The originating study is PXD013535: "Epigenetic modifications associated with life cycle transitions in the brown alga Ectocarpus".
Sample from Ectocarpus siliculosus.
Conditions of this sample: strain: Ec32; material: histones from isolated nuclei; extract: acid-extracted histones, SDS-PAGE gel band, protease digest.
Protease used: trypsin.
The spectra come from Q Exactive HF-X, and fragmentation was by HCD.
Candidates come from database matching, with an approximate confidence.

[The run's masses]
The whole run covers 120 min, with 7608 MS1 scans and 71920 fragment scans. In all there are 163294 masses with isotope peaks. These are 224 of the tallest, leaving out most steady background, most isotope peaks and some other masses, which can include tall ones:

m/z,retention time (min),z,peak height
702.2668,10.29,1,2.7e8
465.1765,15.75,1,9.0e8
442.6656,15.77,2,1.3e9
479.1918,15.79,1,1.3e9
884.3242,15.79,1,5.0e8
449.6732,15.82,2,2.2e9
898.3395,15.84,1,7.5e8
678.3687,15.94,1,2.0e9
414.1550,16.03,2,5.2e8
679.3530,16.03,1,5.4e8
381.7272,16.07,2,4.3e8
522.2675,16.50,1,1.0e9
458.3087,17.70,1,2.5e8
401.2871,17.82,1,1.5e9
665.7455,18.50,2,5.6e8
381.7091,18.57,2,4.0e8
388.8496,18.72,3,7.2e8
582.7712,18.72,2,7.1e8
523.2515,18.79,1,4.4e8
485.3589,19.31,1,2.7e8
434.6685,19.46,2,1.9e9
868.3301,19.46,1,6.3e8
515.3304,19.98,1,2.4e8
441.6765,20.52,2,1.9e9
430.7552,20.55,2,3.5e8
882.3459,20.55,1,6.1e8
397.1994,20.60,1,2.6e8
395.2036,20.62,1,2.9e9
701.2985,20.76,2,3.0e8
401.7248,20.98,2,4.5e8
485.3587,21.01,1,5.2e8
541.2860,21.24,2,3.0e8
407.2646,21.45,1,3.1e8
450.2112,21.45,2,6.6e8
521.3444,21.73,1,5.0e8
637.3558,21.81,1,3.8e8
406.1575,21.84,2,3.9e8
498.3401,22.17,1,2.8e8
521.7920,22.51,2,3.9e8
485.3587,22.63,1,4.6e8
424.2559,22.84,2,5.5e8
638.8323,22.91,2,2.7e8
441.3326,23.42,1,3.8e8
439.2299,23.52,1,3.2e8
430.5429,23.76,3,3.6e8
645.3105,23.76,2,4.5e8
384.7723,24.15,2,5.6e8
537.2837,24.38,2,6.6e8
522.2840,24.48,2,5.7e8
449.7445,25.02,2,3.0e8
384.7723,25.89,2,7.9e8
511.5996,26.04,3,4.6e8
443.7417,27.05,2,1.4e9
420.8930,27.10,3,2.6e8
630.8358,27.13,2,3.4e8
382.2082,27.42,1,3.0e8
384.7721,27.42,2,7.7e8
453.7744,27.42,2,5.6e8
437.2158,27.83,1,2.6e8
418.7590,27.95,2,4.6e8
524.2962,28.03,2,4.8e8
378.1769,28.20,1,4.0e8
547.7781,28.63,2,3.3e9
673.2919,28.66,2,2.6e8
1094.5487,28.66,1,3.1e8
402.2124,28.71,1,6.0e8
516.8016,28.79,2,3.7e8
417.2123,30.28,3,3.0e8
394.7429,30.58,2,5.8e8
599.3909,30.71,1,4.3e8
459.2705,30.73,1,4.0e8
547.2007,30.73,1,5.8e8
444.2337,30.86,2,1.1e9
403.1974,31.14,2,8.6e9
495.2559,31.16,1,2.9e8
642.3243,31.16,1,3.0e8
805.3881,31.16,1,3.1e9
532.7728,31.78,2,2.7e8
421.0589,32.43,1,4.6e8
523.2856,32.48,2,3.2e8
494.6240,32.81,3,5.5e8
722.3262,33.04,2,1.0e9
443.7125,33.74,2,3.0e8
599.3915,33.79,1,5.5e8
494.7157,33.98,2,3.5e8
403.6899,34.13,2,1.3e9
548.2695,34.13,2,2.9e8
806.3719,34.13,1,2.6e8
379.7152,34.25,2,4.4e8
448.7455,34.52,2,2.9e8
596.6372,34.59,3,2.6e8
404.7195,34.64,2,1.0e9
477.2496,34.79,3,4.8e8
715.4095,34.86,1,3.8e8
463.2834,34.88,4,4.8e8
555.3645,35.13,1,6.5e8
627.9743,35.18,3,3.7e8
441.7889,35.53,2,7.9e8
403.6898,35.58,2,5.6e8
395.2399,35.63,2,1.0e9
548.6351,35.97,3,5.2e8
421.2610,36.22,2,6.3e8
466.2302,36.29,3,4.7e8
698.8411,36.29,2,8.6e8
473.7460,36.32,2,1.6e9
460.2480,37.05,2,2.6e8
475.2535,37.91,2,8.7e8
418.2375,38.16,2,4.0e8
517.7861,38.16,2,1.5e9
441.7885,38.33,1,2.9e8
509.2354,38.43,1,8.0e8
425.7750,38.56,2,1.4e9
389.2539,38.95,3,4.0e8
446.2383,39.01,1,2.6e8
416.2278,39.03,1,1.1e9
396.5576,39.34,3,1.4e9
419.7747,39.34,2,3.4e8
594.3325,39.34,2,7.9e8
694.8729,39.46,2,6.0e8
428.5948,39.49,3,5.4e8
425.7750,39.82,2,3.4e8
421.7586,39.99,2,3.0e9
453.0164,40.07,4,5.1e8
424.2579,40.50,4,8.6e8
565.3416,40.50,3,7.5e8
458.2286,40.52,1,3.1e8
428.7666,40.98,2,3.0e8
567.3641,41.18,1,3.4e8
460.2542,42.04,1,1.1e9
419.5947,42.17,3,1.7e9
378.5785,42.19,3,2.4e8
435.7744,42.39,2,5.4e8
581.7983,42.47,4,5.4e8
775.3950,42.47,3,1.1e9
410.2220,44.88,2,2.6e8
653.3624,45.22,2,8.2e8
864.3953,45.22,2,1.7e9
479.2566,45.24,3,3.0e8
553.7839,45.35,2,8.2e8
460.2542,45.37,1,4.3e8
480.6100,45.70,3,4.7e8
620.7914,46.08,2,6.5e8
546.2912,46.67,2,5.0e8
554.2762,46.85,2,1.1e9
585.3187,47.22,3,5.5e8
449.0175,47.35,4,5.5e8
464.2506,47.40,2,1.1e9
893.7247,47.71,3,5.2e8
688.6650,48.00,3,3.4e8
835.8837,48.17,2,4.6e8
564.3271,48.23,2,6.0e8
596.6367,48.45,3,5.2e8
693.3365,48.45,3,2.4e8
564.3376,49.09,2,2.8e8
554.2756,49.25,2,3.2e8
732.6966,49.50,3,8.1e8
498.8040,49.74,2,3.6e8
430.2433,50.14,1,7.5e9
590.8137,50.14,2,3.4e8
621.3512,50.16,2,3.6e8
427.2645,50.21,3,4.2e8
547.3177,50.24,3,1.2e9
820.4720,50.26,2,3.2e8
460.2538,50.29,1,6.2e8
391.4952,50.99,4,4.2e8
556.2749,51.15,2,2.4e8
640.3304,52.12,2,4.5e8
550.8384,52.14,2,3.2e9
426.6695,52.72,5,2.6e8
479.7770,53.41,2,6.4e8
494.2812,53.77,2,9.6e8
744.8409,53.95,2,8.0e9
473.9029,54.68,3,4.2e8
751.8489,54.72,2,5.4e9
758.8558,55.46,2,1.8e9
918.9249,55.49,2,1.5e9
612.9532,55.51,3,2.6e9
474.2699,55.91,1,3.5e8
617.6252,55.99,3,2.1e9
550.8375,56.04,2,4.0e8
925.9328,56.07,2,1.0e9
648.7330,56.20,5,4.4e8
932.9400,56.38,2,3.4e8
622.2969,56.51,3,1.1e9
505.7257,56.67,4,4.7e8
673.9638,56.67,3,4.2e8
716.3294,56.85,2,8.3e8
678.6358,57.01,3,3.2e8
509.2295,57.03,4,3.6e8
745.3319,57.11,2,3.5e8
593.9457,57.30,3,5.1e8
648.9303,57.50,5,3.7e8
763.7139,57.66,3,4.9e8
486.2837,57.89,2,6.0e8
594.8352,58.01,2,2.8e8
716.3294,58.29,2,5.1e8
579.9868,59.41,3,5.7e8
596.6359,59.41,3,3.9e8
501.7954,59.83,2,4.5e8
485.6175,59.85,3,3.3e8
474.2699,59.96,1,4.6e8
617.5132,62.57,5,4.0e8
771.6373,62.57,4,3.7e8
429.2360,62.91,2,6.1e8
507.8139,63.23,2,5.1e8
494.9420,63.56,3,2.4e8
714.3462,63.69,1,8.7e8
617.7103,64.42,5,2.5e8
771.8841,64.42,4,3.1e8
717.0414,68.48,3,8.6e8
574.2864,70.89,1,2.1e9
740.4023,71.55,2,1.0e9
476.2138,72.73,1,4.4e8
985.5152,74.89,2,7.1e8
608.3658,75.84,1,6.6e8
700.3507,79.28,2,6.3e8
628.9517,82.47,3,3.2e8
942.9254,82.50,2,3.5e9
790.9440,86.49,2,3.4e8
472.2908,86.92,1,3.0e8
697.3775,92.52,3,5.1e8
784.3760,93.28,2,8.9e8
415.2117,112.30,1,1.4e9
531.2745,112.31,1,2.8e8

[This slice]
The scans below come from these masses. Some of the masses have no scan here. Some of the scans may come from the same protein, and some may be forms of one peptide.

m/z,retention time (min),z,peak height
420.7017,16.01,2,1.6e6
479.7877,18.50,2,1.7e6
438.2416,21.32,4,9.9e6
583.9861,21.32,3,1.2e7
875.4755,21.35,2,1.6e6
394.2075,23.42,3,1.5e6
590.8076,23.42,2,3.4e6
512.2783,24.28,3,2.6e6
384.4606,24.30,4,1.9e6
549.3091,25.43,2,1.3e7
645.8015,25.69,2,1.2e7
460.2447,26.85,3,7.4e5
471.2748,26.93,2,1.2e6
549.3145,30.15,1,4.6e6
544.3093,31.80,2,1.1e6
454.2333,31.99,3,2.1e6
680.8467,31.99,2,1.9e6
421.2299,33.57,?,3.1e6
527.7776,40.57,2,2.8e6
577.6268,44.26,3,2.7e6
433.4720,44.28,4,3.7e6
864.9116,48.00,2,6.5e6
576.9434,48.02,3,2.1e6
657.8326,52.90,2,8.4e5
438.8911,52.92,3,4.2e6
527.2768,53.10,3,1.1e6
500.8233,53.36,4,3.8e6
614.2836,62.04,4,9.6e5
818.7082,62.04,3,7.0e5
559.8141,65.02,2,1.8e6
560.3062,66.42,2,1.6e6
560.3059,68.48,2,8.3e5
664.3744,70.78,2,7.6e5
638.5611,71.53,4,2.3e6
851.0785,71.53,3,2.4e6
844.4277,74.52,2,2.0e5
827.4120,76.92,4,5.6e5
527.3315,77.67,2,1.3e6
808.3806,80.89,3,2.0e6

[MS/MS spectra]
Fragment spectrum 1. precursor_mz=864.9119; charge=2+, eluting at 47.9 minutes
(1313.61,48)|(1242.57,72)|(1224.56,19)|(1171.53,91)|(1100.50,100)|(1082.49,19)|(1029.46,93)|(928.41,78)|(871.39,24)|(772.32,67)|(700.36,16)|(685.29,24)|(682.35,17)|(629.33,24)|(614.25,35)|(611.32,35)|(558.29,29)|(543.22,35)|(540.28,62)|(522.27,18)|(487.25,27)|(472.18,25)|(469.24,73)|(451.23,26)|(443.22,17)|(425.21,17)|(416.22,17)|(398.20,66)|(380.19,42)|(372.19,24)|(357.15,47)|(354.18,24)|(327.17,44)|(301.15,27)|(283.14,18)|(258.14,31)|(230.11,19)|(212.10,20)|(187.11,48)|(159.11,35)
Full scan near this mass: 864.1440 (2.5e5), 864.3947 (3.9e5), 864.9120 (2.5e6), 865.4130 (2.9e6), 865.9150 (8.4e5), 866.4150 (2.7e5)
Best candidate: SVASAAAAATGVSAAADHGGS
Confidence in the match: almost certain
Lower-ranked matches: none close
Explained peaks: 159.11 a2+, 187.11 b2+, 212.10 int(ASA-H2O), 230.11 int(ASA), 258.14 b3+, 301.15 int(ASAA), 327.17 b4-H2O+, 357.15 y4+, 398.20 b5-H2O+, 416.22 b5+, 469.24 b6-H2O+, 472.18 y5+, 487.25 b6+, 540.28 b7-H2O+, 543.22 y6+, 558.29 b7+, 611.32 b8-H2O+, 614.25 y7+, 629.33 b8+, 682.35 b9-H2O+, 685.29 y8+, 700.36 b9+, 772.32 y9+, 871.39 y10+, 928.41 y11+, 1029.46 y12+, 1082.49 y13-H2O+, 1100.50 y13+, 1171.53 y14+, 1224.56 y15-H2O+, 1242.57 y15+, 1313.61 y16+

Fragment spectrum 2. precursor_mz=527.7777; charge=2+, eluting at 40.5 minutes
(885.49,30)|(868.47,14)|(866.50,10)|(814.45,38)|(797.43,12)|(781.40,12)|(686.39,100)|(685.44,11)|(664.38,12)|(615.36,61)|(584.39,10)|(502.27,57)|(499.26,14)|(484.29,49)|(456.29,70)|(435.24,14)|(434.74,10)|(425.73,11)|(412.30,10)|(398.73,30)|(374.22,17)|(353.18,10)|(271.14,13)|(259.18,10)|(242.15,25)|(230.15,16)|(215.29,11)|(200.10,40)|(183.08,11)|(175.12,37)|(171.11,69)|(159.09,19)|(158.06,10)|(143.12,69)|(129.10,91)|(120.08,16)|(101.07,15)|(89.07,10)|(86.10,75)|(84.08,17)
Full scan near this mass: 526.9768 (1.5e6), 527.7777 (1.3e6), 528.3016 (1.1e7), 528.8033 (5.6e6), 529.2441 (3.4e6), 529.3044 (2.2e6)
Best candidate: WGFTKYPR
Confidence in the match: highly likely
Lower-ranked matches: none close
Explained peaks: 84.08 imm K-NH3, 120.08 imm F, 159.09 imm W, 175.12 y1+, 425.73 y7-H2O++, 434.74 y7++, 435.24 y3+, 664.38 y5+, 868.47 y7+
Probably co-isolated: GLAQAIQQAR [z=2] - 171.11 b2+, 242.15 b3+, 374.22 y3+, 502.27 y4+, 615.36 y5+, 686.39 y6+, 814.45 y7+, 885.49 y8+

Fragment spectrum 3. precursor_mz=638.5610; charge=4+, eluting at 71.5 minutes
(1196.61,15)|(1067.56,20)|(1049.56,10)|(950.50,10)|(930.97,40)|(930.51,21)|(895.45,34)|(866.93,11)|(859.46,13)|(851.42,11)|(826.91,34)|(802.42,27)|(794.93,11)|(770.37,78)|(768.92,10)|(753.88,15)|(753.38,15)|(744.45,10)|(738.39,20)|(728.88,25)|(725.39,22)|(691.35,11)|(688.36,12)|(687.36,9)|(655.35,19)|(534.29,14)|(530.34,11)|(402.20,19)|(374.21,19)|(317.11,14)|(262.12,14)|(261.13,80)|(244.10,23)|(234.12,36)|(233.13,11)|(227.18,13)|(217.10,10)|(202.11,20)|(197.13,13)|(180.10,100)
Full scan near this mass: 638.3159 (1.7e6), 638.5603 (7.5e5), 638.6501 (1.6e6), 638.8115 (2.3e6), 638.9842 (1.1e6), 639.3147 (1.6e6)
Best candidate: NFDSGGIAGEFFIEHADVDNIRK
Confidence in the match: almost certain
Lower-ranked matches: none close
Explained peaks: 234.12 a2+, 262.12 b2+, 317.11 int(DSGG), 530.34 y4+, 534.29 y9++, 655.35 y11++, 728.88 y12++, 744.45 y6+, 802.42 y13++, 859.46 y7+, 866.93 y14++, 895.45 y15++, 930.51 y8+, 930.97 y16++, 1049.56 y9-H2O+, 1067.56 y9+, 1196.61 y10+

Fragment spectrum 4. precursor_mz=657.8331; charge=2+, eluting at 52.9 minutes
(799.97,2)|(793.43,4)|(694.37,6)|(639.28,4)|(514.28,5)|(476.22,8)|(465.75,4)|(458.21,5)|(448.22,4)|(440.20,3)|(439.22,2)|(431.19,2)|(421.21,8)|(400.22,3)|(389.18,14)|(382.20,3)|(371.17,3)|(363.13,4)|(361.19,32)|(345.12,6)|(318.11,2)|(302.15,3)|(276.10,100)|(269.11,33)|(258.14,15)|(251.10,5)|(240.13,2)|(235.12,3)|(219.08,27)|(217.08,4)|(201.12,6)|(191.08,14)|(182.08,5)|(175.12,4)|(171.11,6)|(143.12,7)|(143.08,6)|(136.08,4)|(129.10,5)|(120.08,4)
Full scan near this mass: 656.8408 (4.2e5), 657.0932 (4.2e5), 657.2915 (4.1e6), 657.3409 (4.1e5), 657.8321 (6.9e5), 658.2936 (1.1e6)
Best candidate: TDAPHVWYLGR
Confidence in the match: highly likely
Lower-ranked matches: none close
Explained peaks: 136.08 imm Y, 175.12 y1+, 217.08 b2+, 465.75 y7++, 514.28 y8++, 694.37 y5+, 793.43 y6+

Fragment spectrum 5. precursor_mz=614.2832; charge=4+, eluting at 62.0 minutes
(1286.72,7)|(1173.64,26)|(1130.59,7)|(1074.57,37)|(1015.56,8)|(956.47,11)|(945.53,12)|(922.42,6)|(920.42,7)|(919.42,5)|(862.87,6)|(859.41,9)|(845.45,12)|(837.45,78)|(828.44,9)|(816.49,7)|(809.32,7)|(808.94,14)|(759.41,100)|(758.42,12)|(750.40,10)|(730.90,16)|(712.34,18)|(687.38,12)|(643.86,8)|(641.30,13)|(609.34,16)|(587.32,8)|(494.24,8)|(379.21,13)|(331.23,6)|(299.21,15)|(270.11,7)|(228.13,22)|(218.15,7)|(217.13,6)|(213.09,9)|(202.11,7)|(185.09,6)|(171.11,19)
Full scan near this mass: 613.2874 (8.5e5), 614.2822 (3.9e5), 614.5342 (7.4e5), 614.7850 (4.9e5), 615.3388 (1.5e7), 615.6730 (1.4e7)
Best candidate: GHHEYGQITTETGSPFAFDGFR
Confidence in the match: highly likely
Lower-ranked matches: none close
Explained peaks: 379.21 y3+, 494.24 y4+, 641.30 y5+, 712.34 y6+, 809.32 b7+, 859.41 y7+, 922.42 b8+, 956.47 y8+

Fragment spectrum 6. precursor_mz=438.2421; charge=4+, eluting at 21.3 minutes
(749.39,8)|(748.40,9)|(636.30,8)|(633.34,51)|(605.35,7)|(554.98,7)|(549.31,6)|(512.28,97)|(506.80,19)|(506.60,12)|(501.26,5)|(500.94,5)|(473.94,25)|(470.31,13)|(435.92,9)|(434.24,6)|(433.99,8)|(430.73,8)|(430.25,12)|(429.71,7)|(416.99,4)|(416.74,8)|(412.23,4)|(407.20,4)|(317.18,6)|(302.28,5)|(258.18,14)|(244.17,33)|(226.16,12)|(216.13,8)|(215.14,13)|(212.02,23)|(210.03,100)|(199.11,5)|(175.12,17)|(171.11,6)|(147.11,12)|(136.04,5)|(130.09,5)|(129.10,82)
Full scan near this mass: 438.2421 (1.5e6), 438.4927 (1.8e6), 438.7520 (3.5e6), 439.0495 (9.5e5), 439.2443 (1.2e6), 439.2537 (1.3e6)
Best candidate: SKDNHRPTAVEALRR
Confidence in the match: almost certain
Lower-ranked matches: none close
Explained peaks: 175.12 y1+, 199.11 b2-NH3+, 216.13 b2+, 258.18 y4++, 433.99 prec-NH3++++, 434.24 prec-NH3++++ 13C, 435.92 y11+++, 473.94 y12+++, 506.80 y9++, 512.28 y13+++, 554.98 y14+++

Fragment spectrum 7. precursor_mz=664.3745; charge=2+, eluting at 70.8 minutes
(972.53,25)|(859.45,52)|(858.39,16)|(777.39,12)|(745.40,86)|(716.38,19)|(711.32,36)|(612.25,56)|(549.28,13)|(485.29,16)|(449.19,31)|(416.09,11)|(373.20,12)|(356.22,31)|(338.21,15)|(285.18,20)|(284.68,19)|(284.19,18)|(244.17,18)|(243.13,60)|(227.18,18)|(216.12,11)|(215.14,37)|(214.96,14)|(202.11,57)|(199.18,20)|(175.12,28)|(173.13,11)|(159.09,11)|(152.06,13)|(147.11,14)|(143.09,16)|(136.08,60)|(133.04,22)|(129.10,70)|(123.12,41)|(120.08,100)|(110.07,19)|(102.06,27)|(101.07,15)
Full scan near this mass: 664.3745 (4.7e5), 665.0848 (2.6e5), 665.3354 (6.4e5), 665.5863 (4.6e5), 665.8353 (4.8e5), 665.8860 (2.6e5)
Best candidate: ELLLNPVTIC(cam)R
Confidence in the match: almost certain
Lower-ranked matches: none close
Explained peaks: 102.06 a1+, 133.04 imm C(cam), 175.12 y1+, 215.14 a2+, 243.13 b2+, 338.21 b3-H2O+, 356.22 b3+, 373.20 y6++, 549.28 y4+, 745.40 y6+, 859.45 y7+, 972.53 y8+

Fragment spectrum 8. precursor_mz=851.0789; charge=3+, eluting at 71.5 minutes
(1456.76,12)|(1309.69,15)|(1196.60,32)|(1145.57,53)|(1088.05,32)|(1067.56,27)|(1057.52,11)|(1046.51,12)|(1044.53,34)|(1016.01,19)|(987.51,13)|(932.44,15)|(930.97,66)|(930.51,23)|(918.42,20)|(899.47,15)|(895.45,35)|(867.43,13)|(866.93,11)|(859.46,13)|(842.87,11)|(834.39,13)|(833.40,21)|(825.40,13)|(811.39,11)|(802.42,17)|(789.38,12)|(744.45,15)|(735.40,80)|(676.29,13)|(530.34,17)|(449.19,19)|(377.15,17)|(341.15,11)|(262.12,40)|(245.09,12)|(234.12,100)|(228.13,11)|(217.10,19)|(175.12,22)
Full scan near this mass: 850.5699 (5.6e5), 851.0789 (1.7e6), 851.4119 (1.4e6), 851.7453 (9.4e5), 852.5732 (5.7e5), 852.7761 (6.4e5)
The same neutral mass as scan 3, in a different charge state and at about the same time. The peaks in common include scan 3's y7+, y8+, y9+, y10+, y13++, y14++, y15++ and y16++.
Best candidate: NFDSGGIAGEFFIEHADVDNIRK
Confidence in the match: almost certain
Lower-ranked matches: none close
Explained peaks: 228.13 int(NI), 234.12 a2+, 245.09 b2-NH3+, 262.12 b2+, 377.15 b3+, 530.34 y4+, 744.45 y6+, 802.42 y13++, 859.46 y7+, 866.93 y14++, 867.43 y14++ 13C, 895.45 y15++, 930.51 y8+, 930.97 y16++, 987.51 y17++, 1016.01 y18++, 1044.53 y19++, 1067.56 y9+, 1088.05 y20++, 1145.57 y21++, 1196.60 y10+, 1309.69 y11+, 1456.76 y12+

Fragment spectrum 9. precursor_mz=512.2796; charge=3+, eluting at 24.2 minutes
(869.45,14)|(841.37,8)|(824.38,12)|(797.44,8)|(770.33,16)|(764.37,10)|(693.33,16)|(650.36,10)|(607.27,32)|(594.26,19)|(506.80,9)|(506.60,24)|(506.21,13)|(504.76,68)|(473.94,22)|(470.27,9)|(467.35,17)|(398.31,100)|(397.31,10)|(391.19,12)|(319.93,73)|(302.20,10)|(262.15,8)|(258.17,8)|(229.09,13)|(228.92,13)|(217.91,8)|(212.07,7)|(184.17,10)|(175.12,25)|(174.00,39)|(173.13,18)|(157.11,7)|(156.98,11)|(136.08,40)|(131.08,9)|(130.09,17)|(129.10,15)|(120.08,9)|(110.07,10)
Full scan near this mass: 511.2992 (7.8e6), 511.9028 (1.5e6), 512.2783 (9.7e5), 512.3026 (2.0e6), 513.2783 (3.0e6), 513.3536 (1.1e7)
Relative to scan 6, this peptide measures about 215.12 Da lighter. The peaks in common include that scan's y1+, y4++, y9++ and y12+++.
Best candidate: DNHRPTAVEALRR
Confidence in the match: highly likely
Lower-ranked matches: none close
Explained peaks: 110.07 imm H, 157.11 y1-H2O+, 175.12 y1+, 212.07 b2-H2O+, 258.17 y4++, 473.94 y12+++, 506.21 b4-NH3+, 506.60 prec-NH3+++, 506.80 y9++

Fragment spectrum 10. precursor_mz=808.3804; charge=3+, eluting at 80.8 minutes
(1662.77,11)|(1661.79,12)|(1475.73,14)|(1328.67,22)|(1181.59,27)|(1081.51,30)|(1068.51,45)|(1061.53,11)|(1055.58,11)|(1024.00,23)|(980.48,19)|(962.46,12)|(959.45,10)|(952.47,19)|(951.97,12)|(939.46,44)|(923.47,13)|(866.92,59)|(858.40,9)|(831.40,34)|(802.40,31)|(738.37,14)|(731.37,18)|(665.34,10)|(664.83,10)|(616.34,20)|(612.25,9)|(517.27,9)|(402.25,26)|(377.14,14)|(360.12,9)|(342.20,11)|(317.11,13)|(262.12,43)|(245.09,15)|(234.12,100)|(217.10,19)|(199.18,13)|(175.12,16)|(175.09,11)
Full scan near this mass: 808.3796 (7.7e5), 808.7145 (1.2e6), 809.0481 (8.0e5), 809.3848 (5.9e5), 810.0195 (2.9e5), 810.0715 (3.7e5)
Relative to scan 8, the neutral mass is about 128.10 Da lighter. Shared peaks include that scan's b2+ and b3+. Moved by the same mass: scan 8's y4+ to 402.25 (y3+ here), y6+ to 616.34 (y5+ here), y7+ to 731.37 (y6+ here), y8+ to 802.40 (y7+ here), y9+ to 939.46 (y8+ here).
Best candidate: NFDSGGIAGEFFIEHADVDNIR
Confidence in the match: almost certain
Lower-ranked matches: none close
Explained peaks: 175.12 y1+, 234.12 a2+, 245.09 b2-NH3+, 262.12 b2+, 317.11 int(DSGG), 360.12 b3-NH3+, 377.14 b3+, 402.25 y3+, 517.27 y4+, 616.34 y5+, 664.83 y11++, 665.34 y11++ 13C, 731.37 y6+, 738.37 y12++, 802.40 y7+, 831.40 y14++, 866.92 y15++, 923.47 y16++, 939.46 y8+, 951.97 y17++, 952.47 y17++ 13C, 980.48 y18++, 1024.00 y19++, 1068.51 y9+, 1081.51 y20++, 1181.59 y10+, 1328.67 y11+, 1475.73 y12+, 1661.79 y14+

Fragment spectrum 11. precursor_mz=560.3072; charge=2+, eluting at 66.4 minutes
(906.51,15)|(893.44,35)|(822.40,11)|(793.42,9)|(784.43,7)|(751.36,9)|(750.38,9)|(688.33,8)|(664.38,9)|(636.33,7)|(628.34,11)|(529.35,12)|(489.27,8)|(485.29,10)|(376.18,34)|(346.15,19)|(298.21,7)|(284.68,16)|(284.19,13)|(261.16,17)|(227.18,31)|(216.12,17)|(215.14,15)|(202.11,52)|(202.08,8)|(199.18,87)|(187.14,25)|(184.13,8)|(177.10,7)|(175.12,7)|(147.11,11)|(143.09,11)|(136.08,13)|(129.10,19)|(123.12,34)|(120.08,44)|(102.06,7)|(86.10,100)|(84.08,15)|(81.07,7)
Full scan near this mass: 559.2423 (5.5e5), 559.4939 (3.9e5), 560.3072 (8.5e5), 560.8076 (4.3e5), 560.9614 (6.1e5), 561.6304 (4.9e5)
Best candidate: LIAADFLN(deam)GGK
Confidence in the match: almost certain
Lower-ranked matches: none close
Explained peaks: 84.08 imm K-NH3, 86.10 imm L/I, 120.08 imm F, 129.10 y1-H2O+, 147.11 y1+, 199.18 a2+, 227.18 b2+, 261.16 y3+, 298.21 b3+, 376.18 y4+, 489.27 y5+, 636.33 y6+, 751.36 y7+, 822.40 y8+, 893.44 y9+

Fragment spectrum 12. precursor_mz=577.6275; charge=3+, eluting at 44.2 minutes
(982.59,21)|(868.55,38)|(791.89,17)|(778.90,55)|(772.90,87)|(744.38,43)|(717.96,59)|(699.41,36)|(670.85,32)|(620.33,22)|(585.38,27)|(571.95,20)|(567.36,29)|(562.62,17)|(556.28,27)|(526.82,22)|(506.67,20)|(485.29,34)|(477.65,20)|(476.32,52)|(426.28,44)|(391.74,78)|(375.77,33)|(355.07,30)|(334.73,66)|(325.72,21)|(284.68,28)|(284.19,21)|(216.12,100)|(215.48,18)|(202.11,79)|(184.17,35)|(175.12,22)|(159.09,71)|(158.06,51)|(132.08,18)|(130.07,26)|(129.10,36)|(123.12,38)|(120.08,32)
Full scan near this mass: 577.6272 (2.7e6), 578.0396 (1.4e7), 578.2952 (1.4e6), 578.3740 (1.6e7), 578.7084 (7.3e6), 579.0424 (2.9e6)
Best candidate: WGFTKYPREEYVR
Confidence in the match: highly likely
Lower-ranked matches: none close
Explained peaks: 120.08 imm F, 159.09 imm W, 175.12 y1+, 556.28 y8++, 571.95 prec-NH3+++, 620.33 b5+, 670.85 y10++, 744.38 y11++, 772.90 y12++, 778.90 b12++

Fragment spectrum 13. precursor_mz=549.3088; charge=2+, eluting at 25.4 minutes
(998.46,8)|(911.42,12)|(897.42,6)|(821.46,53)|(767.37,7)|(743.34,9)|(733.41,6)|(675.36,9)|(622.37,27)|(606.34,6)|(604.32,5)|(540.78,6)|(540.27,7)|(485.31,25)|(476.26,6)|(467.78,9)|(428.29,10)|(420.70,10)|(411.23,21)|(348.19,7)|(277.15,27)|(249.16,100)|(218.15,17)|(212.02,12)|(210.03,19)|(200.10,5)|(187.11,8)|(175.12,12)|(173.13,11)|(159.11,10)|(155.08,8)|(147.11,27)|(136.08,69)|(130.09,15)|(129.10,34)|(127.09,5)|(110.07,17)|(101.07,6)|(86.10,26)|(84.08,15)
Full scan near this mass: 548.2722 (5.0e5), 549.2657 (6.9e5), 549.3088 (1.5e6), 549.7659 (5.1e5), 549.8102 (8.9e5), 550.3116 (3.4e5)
Best candidate: YIAQHGPLAK
Confidence in the match: almost certain
Lower-ranked matches: none close
Explained peaks: 84.08 imm K-NH3, 86.10 imm L/I, 101.07 imm Q, 110.07 imm H, 127.09 int(GP-CO), 129.10 y1-H2O+, 130.09 y1-NH3+, 136.08 imm Y, 147.11 y1+, 155.08 int(GP), 200.10 int(AQ), 218.15 y2+, 249.16 a2+, 277.15 b2+, 348.19 b3+, 411.23 y8++, 428.29 y4+, 467.78 y9++, 476.26 b9++, 485.31 y5+, 622.37 y6+, 733.41 y7-NH3+, 821.46 y8+

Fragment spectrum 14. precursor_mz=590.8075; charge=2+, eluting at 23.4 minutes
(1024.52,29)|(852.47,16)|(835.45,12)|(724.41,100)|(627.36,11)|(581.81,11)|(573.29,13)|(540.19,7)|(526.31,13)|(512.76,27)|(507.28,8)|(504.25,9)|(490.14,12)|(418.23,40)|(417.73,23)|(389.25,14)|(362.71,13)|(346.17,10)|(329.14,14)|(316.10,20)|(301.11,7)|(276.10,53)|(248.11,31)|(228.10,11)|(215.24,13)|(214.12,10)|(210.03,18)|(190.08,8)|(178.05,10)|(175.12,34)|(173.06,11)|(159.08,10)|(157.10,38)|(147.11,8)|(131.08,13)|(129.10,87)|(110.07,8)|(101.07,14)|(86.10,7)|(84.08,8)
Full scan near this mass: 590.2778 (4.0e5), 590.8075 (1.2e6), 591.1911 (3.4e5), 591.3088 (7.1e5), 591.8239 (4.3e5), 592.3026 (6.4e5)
Best candidate: GVGDQPTHTIR
Confidence in the match: almost certain
Lower-ranked matches: none close
Explained peaks: 86.10 imm L/I, 101.07 imm Q, 110.07 imm H, 129.10 a2+, 157.10 b2+, 173.06 int(GD), 175.12 y1+, 214.12 b3+, 301.11 int(GDQ), 329.14 b4+, 362.71 y6++, 389.25 y3+, 417.73 y7-H2O++, 418.23 y7-NH3++, 504.25 y9-NH3++, 512.76 y9++, 526.31 y4+, 581.81 prec-H2O++, 627.36 y5+, 724.41 y6+, 835.45 y7-NH3+, 852.47 y7+, 1024.52 y9+

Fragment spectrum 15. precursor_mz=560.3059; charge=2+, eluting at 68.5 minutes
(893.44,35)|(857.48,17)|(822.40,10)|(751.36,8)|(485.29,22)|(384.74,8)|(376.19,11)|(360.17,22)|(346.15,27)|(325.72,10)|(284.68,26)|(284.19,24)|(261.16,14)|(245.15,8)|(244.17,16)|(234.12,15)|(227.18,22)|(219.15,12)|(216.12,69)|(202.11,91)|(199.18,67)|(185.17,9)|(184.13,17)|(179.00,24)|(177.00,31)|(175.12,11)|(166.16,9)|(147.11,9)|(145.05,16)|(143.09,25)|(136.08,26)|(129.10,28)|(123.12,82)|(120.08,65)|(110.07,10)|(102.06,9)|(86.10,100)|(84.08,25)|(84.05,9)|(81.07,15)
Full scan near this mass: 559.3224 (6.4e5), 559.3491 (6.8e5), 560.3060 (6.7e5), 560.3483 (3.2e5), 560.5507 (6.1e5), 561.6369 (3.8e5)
The same precursor as scan 11, but 2 min later. Recurring here: that scan's b2+, y1+, y3+, y4+, y7+, y8+ and y9+.
Best candidate: LIAADFLN(deam)GGK
Confidence in the match: highly likely
Lower-ranked matches: none close
Explained peaks: 84.08 imm K-NH3, 86.10 imm L/I, 120.08 imm F, 129.10 y1-H2O+, 147.11 y1+, 199.18 a2+, 227.18 b2+, 261.16 y3+, 376.19 y4+, 751.36 y7+, 822.40 y8+, 893.44 y9+

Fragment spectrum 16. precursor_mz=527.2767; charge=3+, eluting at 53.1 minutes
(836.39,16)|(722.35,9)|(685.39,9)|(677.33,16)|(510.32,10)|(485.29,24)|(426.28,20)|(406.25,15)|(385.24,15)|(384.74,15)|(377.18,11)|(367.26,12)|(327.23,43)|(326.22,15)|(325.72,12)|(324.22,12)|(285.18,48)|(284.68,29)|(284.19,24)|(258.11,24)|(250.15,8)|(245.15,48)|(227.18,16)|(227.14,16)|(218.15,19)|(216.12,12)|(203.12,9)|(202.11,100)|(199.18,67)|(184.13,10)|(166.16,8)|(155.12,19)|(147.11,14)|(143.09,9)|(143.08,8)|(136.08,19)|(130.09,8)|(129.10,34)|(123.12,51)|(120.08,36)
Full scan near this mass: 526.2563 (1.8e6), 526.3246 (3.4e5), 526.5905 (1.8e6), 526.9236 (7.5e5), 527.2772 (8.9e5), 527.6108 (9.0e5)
Relative to scan 11, this peptide measures about 460.21 Da heavier. The peaks in common include scan 11's b2+ and y1+. Shifted by that mass: scan 11's y4+ to 836.39 (y8+ here).
Best candidate: LIAADFLNGGKM(ox)EGK
Confidence in the match: highly likely
Lower-ranked matches: none close
Explained peaks: 120.08 imm F, 129.10 y1-H2O+, 130.09 y1-NH3+, 147.11 y1+, 199.18 a2+, 227.18 b2+, 258.11 int(AAD), 677.33 y13++, 722.35 y7+, 836.39 y8+

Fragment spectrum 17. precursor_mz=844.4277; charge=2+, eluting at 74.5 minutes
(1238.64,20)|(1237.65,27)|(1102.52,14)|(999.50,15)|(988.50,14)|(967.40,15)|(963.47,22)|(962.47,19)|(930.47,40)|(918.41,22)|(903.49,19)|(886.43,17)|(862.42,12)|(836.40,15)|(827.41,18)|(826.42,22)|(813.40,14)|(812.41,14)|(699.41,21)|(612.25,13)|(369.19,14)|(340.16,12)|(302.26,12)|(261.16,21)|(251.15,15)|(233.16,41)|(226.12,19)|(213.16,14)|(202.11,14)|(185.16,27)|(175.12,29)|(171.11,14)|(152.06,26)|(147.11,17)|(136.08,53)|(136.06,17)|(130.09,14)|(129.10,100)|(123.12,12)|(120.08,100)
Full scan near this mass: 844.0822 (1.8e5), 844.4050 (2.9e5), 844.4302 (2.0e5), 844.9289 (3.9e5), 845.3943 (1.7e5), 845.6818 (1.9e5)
Best candidate: no reliable match

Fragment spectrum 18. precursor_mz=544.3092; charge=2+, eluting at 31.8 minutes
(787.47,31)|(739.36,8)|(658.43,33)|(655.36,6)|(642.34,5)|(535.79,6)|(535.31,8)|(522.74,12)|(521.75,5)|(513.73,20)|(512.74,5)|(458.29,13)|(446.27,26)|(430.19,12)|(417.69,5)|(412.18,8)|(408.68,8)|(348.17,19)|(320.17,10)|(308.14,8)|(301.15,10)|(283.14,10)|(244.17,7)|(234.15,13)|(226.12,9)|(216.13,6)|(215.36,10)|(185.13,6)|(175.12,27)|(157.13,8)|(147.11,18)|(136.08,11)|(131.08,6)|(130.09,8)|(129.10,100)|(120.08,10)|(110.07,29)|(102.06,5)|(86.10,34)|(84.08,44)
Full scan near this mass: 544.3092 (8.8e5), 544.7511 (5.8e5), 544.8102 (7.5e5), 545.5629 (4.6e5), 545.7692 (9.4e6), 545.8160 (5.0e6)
Best candidate: GDKELVGTLR
Confidence in the match: almost certain
Lower-ranked matches: none close
Explained peaks: 84.08 imm K-NH3, 86.10 imm L/I, 102.06 imm E, 175.12 y1+, 283.14 b3-H2O+, 301.15 b3+, 412.18 b4-H2O+, 430.19 b4+, 446.27 y4+, 458.29 y8++, 535.31 prec-H2O++, 658.43 y6+, 787.47 y7+

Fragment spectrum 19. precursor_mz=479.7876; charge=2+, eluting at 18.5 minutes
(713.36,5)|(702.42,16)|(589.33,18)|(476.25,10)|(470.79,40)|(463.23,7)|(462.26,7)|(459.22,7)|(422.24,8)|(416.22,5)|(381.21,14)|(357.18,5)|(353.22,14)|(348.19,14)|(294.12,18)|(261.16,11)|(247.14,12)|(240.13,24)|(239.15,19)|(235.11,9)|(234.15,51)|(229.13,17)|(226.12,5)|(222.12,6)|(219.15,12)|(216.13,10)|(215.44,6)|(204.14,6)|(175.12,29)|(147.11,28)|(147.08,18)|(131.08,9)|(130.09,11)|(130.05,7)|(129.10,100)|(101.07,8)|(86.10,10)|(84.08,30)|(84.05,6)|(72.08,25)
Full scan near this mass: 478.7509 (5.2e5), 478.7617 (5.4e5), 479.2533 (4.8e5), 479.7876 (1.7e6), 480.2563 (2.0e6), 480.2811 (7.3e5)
Best candidate: QKILQSNK
Confidence in the match: almost certain
Lower-ranked matches: none close
Explained peaks: 84.05 imm Q-NH3, 84.08 imm K-NH3, 86.10 imm L/I, 101.07 a1+, 129.10 y1-H2O+, 130.09 y1-NH3+, 147.11 y1+, 239.15 b2-H2O+, 240.13 b2-NH3+, 261.16 y2+, 348.19 y3+, 353.22 b3-NH3+, 459.22 y4-NH3+, 470.79 prec-H2O++, 476.25 y4+, 589.33 y5+, 702.42 y6+

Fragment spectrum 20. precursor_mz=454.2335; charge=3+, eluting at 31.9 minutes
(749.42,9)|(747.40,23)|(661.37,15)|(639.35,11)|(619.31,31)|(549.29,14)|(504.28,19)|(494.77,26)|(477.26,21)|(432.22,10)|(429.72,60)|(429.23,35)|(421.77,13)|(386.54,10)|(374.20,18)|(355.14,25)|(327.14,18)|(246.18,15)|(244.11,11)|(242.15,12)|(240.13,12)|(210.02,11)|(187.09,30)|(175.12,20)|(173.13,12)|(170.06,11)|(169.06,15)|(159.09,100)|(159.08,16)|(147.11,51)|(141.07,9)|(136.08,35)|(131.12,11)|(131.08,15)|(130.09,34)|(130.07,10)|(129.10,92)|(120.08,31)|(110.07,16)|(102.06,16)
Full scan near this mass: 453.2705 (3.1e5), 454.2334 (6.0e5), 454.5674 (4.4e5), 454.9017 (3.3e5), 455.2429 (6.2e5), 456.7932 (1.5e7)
Best candidate: EGWLQKDGNSVK
Confidence in the match: almost certain
Lower-ranked matches: none close
Explained peaks: 102.06 a1+, 129.10 y1-H2O+, 130.09 y1-NH3+, 147.11 y1+, 159.08 a2+, 159.09 imm W, 169.06 b2-H2O+, 242.15 int(LQ), 244.11 int(GW), 246.18 y2+, 355.14 b3-H2O+, 374.20 y7++, 429.23 y8-H2O++, 429.72 y8-NH3++, 494.77 y9++, 504.28 y5+, 619.31 y6+, 747.40 y7+

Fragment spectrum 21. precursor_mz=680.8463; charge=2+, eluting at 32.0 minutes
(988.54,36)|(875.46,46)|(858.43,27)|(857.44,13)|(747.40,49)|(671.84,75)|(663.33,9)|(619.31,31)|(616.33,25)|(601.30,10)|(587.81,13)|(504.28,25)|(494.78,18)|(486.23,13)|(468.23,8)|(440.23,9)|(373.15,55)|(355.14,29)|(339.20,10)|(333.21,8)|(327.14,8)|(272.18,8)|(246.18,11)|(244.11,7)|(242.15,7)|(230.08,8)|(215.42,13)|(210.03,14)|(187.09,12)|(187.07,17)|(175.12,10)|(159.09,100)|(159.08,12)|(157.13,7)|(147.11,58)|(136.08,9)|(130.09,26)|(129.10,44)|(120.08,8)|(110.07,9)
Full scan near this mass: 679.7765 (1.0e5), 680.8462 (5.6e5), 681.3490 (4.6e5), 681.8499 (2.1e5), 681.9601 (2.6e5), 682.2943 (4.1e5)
Same neutral mass as scan 20, in a different charge state and at about the same time. Shared peaks include scan 20's y1+, y2+, y5+, y6+, y7+ and y9++.
Best candidate: EGWLQKDGNSVK
Confidence in the match: almost certain
Lower-ranked matches: none close
Explained peaks: 129.10 y1-H2O+, 130.09 y1-NH3+, 147.11 y1+, 159.08 a2+, 159.09 imm W, 187.07 b2+, 242.15 int(LQ), 244.11 int(GW), 246.18 y2+, 333.21 y3+, 355.14 b3-H2O+, 373.15 b3+, 468.23 b4-H2O+, 486.23 b4+, 494.78 y9++, 504.28 y5+, 587.81 y10++, 601.30 y6-H2O+, 616.33 y11++, 619.31 y6+, 671.84 prec-H2O++, 747.40 y7+, 858.43 y8-NH3+, 875.46 y8+, 988.54 y9+

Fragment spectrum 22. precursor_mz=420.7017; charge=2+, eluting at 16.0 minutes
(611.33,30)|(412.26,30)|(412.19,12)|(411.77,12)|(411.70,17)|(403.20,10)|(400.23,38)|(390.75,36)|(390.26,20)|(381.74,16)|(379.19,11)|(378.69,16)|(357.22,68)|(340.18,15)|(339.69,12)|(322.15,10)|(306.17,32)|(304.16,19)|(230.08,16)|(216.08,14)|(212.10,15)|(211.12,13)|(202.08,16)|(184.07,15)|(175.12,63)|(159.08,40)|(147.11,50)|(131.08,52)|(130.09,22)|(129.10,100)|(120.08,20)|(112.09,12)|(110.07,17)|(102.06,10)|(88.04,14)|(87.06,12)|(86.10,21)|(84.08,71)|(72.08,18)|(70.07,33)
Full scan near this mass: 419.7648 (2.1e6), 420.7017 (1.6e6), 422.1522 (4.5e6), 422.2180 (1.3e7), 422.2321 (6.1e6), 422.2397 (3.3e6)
Best candidate: NDPNPQR
Confidence in the match: less likely
Lower-ranked matches: none close
Explained peaks: 70.07 imm P, 87.06 a1+, 88.04 imm D, 112.09 imm R-NH3, 175.12 y1+, 202.08 a2+, 230.08 b2+, 306.17 y5++, 400.23 y3+, 412.19 prec-NH3++, 611.33 y5+

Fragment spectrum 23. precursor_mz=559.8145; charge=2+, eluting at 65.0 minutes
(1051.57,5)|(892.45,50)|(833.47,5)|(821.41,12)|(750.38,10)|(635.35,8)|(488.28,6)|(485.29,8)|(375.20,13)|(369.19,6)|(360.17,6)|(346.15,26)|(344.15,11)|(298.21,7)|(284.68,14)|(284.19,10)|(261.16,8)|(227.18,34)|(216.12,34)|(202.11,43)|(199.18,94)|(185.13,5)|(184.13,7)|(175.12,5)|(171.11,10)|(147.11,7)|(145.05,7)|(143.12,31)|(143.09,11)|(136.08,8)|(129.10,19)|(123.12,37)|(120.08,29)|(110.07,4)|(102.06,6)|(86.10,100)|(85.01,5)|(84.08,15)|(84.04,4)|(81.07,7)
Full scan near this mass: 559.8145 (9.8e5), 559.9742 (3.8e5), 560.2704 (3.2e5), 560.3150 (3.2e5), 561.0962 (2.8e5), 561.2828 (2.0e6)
Compared with scan 15, this peptide measures about 0.98 Da lighter. The peaks in common include scan 15's b2+, y1+ and y3+. Moved by the same mass: that scan's y4+ to 375.20, y7+ to 750.38, y8+ to 821.41, y9+ to 892.45.
Best candidate: LIAADFLNGGK
Confidence in the match: almost certain
Lower-ranked matches: none close
Explained peaks: 84.08 imm K-NH3, 86.10 imm L/I, 120.08 imm F, 129.10 y1-H2O+, 147.11 y1+, 185.13 int(IA), 199.18 a2+, 227.18 b2+, 261.16 y3+, 298.21 b3+, 375.20 y4+, 488.28 y5+, 635.35 y6+, 750.38 y7+, 821.41 y8+, 892.45 y9+

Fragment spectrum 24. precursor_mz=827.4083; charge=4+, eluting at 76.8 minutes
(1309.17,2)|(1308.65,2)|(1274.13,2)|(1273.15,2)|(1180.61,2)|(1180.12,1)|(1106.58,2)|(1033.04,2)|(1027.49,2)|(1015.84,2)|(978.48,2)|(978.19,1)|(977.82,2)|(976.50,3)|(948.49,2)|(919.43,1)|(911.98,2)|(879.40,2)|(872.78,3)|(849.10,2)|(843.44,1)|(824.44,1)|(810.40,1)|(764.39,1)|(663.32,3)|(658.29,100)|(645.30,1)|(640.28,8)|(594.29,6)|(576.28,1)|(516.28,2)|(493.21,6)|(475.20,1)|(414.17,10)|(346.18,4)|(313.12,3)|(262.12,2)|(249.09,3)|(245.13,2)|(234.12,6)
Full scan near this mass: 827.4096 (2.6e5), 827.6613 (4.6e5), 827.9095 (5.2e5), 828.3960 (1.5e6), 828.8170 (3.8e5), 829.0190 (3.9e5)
Compared with scan 3, the neutral mass is about 755.39 Da heavier. Recurring here: scan 3's b2+. Shifted by that mass, divided by the ion's charge: scan 3's y9++ to 911.98 (y16++ here), y11++ to 1033.04 (y18++ here), y12++ to 1106.58 (y19++ here), y13++ to 1180.12 (y20++ here), y15++ to 1273.15 (y22++ here).
Best candidate: NFDSGGIAGEFFIEHADVDNIRKLEASAQR
Confidence in the match: highly likely
Lower-ranked matches: none close
Explained peaks: 234.12 a2+, 262.12 b2+, 843.44 y15++, 849.10 y22+++, 872.78 y23+++, 911.98 y16++, 948.49 y26+++, 976.50 y17++, 978.48 b27+++, 1015.84 y28+++, 1033.04 y18++, 1106.58 y19++, 1180.12 y20++, 1273.15 y22++, 1308.65 y23++

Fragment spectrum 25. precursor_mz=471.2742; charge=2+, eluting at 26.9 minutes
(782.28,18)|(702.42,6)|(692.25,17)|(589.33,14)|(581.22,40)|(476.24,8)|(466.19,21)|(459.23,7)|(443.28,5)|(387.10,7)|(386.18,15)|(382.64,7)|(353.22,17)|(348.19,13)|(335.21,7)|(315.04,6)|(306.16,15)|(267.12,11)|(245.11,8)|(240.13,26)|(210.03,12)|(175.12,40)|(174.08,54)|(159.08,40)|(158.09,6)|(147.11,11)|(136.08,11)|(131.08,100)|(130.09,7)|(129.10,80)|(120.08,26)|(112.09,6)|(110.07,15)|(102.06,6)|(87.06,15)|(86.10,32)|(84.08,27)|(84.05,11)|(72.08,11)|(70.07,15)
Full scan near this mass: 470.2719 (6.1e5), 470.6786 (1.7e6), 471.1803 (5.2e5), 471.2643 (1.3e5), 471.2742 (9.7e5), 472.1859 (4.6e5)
Compared with scan 19, this peptide measures about 17.03 Da lighter. Recurring here: scan 19's y1+, y3+, y4+, y5+ and y6+.
Best candidate: (pyro)-QKILQSNK
Confidence in the match: almost certain
Lower-ranked matches: none close
Explained peaks: 84.05 a1+, 84.08 imm K-NH3, 86.10 imm L/I, 87.06 imm N, 129.10 y1-H2O+, 130.09 y1-NH3+, 147.11 y1+, 240.13 b2+, 335.21 b3-H2O+, 348.19 y3+, 353.22 b3+, 476.24 y4+, 589.33 y5+, 702.42 y6+

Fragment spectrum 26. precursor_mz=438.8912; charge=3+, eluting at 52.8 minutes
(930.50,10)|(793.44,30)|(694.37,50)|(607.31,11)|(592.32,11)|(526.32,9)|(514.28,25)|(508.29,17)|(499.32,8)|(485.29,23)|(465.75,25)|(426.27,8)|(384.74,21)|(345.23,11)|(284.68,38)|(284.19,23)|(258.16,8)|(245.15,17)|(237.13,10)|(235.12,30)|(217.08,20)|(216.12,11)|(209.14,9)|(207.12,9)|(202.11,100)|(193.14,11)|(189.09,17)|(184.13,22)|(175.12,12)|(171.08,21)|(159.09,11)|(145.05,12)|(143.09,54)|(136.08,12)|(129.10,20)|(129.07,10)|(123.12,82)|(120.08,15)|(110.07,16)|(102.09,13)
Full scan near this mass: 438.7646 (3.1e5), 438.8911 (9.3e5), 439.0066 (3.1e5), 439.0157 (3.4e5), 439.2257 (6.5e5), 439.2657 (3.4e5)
Same neutral mass as scan 4, at another charge and at about the same time. Recurring here: scan 4's b2+, y1+, y5+, y6+, y7++ and y8++.
Best candidate: TDAPHVWYLGR
Confidence in the match: almost certain
Lower-ranked matches: none close
Explained peaks: 110.07 imm H, 136.08 imm Y, 159.09 imm W, 175.12 y1+, 189.09 a2+, 217.08 b2+, 345.23 y3+, 465.75 y7++, 508.29 y4+, 514.28 y8++, 607.31 y10++, 694.37 y5+, 793.44 y6+, 930.50 y7+

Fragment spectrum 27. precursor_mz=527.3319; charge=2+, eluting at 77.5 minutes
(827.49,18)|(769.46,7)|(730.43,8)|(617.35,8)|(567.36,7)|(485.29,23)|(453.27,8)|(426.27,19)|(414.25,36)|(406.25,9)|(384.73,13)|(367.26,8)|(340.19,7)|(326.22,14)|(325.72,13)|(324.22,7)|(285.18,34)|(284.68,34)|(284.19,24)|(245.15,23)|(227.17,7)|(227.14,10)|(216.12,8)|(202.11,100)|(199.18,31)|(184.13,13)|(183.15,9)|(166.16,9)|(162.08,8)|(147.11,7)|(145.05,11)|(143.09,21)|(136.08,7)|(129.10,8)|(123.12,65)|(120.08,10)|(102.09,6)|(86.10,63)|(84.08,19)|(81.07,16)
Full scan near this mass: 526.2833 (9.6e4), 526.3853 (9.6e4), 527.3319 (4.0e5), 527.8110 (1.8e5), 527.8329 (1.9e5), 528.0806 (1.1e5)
Best candidate: LLPLELIDK
Confidence in the match: almost certain
Lower-ranked matches: none close
Explained peaks: 84.08 imm K-NH3, 86.10 imm L/I, 129.10 y1-H2O+, 147.11 y1+, 199.18 a2+, 227.17 b2+, 340.19 int(PLE), 414.25 y7++, 453.27 int(LPLE), 617.35 y5+, 730.43 y6+, 827.49 y7+

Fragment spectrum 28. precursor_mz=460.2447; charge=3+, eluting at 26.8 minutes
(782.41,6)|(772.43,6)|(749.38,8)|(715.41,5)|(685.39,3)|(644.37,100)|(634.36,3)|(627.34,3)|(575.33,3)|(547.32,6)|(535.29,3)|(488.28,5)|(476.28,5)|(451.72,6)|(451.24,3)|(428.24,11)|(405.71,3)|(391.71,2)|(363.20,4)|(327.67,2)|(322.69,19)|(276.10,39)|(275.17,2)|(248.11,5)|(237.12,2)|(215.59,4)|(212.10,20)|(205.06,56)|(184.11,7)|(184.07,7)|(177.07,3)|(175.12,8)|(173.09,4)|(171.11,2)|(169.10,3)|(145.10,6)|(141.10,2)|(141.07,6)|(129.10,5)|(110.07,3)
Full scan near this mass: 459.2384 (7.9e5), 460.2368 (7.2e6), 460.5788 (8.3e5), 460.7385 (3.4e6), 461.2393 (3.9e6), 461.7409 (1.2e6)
Best candidate: DNHRPTAVEALR
Confidence in the match: about even
Lower-ranked matches: none close
Explained peaks: 110.07 imm H, 175.12 y1+, 184.07 b3++, 488.28 y4+, 575.33 y10++
Probably co-isolated: ATDVM(ox)IAGK [z=2] - 173.09 b2+, 275.17 y3+, 535.29 y5+, 634.36 y6+, 749.38 y7+

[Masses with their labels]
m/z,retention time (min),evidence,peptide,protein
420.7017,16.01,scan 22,NDPNPQR (only a guess),"Uncharacterized protein (D8LGR0), if the peptide is right"
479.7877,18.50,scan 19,QKILQSNK,Uncharacterized protein (D8LFF2)
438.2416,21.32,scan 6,SKDNHRPTAVEALRR,Uncharacterized protein (D8LFF2)
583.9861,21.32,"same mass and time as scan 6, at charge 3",SKDNHRPTAVEALRR,Uncharacterized protein (D8LFF2)
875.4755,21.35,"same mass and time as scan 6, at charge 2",SKDNHRPTAVEALRR,Uncharacterized protein (D8LFF2)
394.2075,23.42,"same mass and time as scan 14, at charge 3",GVGDQPTHTIR,Uncharacterized protein (D8LGR0)
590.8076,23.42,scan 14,GVGDQPTHTIR,Uncharacterized protein (D8LGR0)
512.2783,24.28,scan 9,DNHRPTAVEALRR,Uncharacterized protein (D8LFF2)
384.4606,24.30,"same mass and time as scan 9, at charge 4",DNHRPTAVEALRR,Uncharacterized protein (D8LFF2)
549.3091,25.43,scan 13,YIAQHGPLAK,Uncharacterized protein (D8LFF2)
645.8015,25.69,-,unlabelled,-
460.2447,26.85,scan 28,DNHRPTAVEALR (uncertain),"Uncharacterized protein (D8LFF2), if the peptide is right"
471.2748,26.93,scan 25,(pyro)-QKILQSNK,Uncharacterized protein (D8LFF2)
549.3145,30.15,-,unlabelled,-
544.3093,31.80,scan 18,GDKELVGTLR,Lsm5
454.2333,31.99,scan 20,EGWLQKDGNSVK,Uncharacterized protein (D8LFF2)
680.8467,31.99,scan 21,EGWLQKDGNSVK,Uncharacterized protein (D8LFF2)
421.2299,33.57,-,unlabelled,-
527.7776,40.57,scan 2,WGFTKYPR,Uncharacterized protein (D8LFF2)
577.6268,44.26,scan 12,WGFTKYPREEYVR,Uncharacterized protein (D8LFF2)
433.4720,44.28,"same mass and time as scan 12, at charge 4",WGFTKYPREEYVR,Uncharacterized protein (D8LFF2)
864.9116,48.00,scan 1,SVASAAAAATGVSAAADHGGS,Uncharacterized protein (D8LGR0)
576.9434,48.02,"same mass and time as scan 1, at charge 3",SVASAAAAATGVSAAADHGGS,Uncharacterized protein (D8LGR0)
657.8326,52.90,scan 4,TDAPHVWYLGR,Uncharacterized protein (D8LGR0)
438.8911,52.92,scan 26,TDAPHVWYLGR,Uncharacterized protein (D8LGR0)
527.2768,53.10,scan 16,LIAADFLNGGKM(ox)EGK,Uncharacterized protein (D8LGR0)
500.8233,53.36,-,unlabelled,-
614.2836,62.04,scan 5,GHHEYGQITTETGSPFAFDGFR,Uncharacterized protein (D8LGR0)
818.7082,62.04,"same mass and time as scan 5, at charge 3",GHHEYGQITTETGSPFAFDGFR,Uncharacterized protein (D8LGR0)
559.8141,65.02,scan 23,LIAADFLNGGK,Uncharacterized protein (D8LGR0)
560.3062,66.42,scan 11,LIAADFLN(deam)GGK,Uncharacterized protein (D8LGR0)
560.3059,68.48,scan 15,LIAADFLN(deam)GGK,Uncharacterized protein (D8LGR0)
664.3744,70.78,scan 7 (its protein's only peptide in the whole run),ELLLNPVTIC(cam)R,ARP5 (rests on one peptide)
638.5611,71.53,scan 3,NFDSGGIAGEFFIEHADVDNIRK,Uncharacterized protein (D8LGR0)
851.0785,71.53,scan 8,NFDSGGIAGEFFIEHADVDNIRK,Uncharacterized protein (D8LGR0)
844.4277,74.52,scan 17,unlabelled,-
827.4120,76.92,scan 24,NFDSGGIAGEFFIEHADVDNIRKLEASAQR,Uncharacterized protein (D8LGR0)
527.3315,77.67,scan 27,LLPLELIDK,Lsm5
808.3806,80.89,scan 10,NFDSGGIAGEFFIEHADVDNIR,Uncharacterized protein (D8LGR0)

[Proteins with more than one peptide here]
- Scans 1, 3, 4, 5, 8, 10, 11, 14, 15, 16, 23, 24 and 26: 9 peptides of Uncharacterized protein (Esi_0176_0024, D8LGR0). These scans cover residues 15-36, 61-71, 96-140, 171-181 and 202-222 of its 222 residues. Scan 22 may belong here too.
- Scans 2, 6, 9, 12, 13, 19, 20, 21 and 25: 7 peptides of Uncharacterized protein (Esi_0148_0063, D8LFF2). These scans cover residues 140-154, 163-183 and 187-208 of its 211 residues. Scan 28 may belong here too.
- Scans 18 and 27: 2 peptides of U6 snRNA-associated Sm-like protein LSm5 (Lsm5, D8LJI3). These scans cover residues 5-13 and 25-34 of its 85 residues.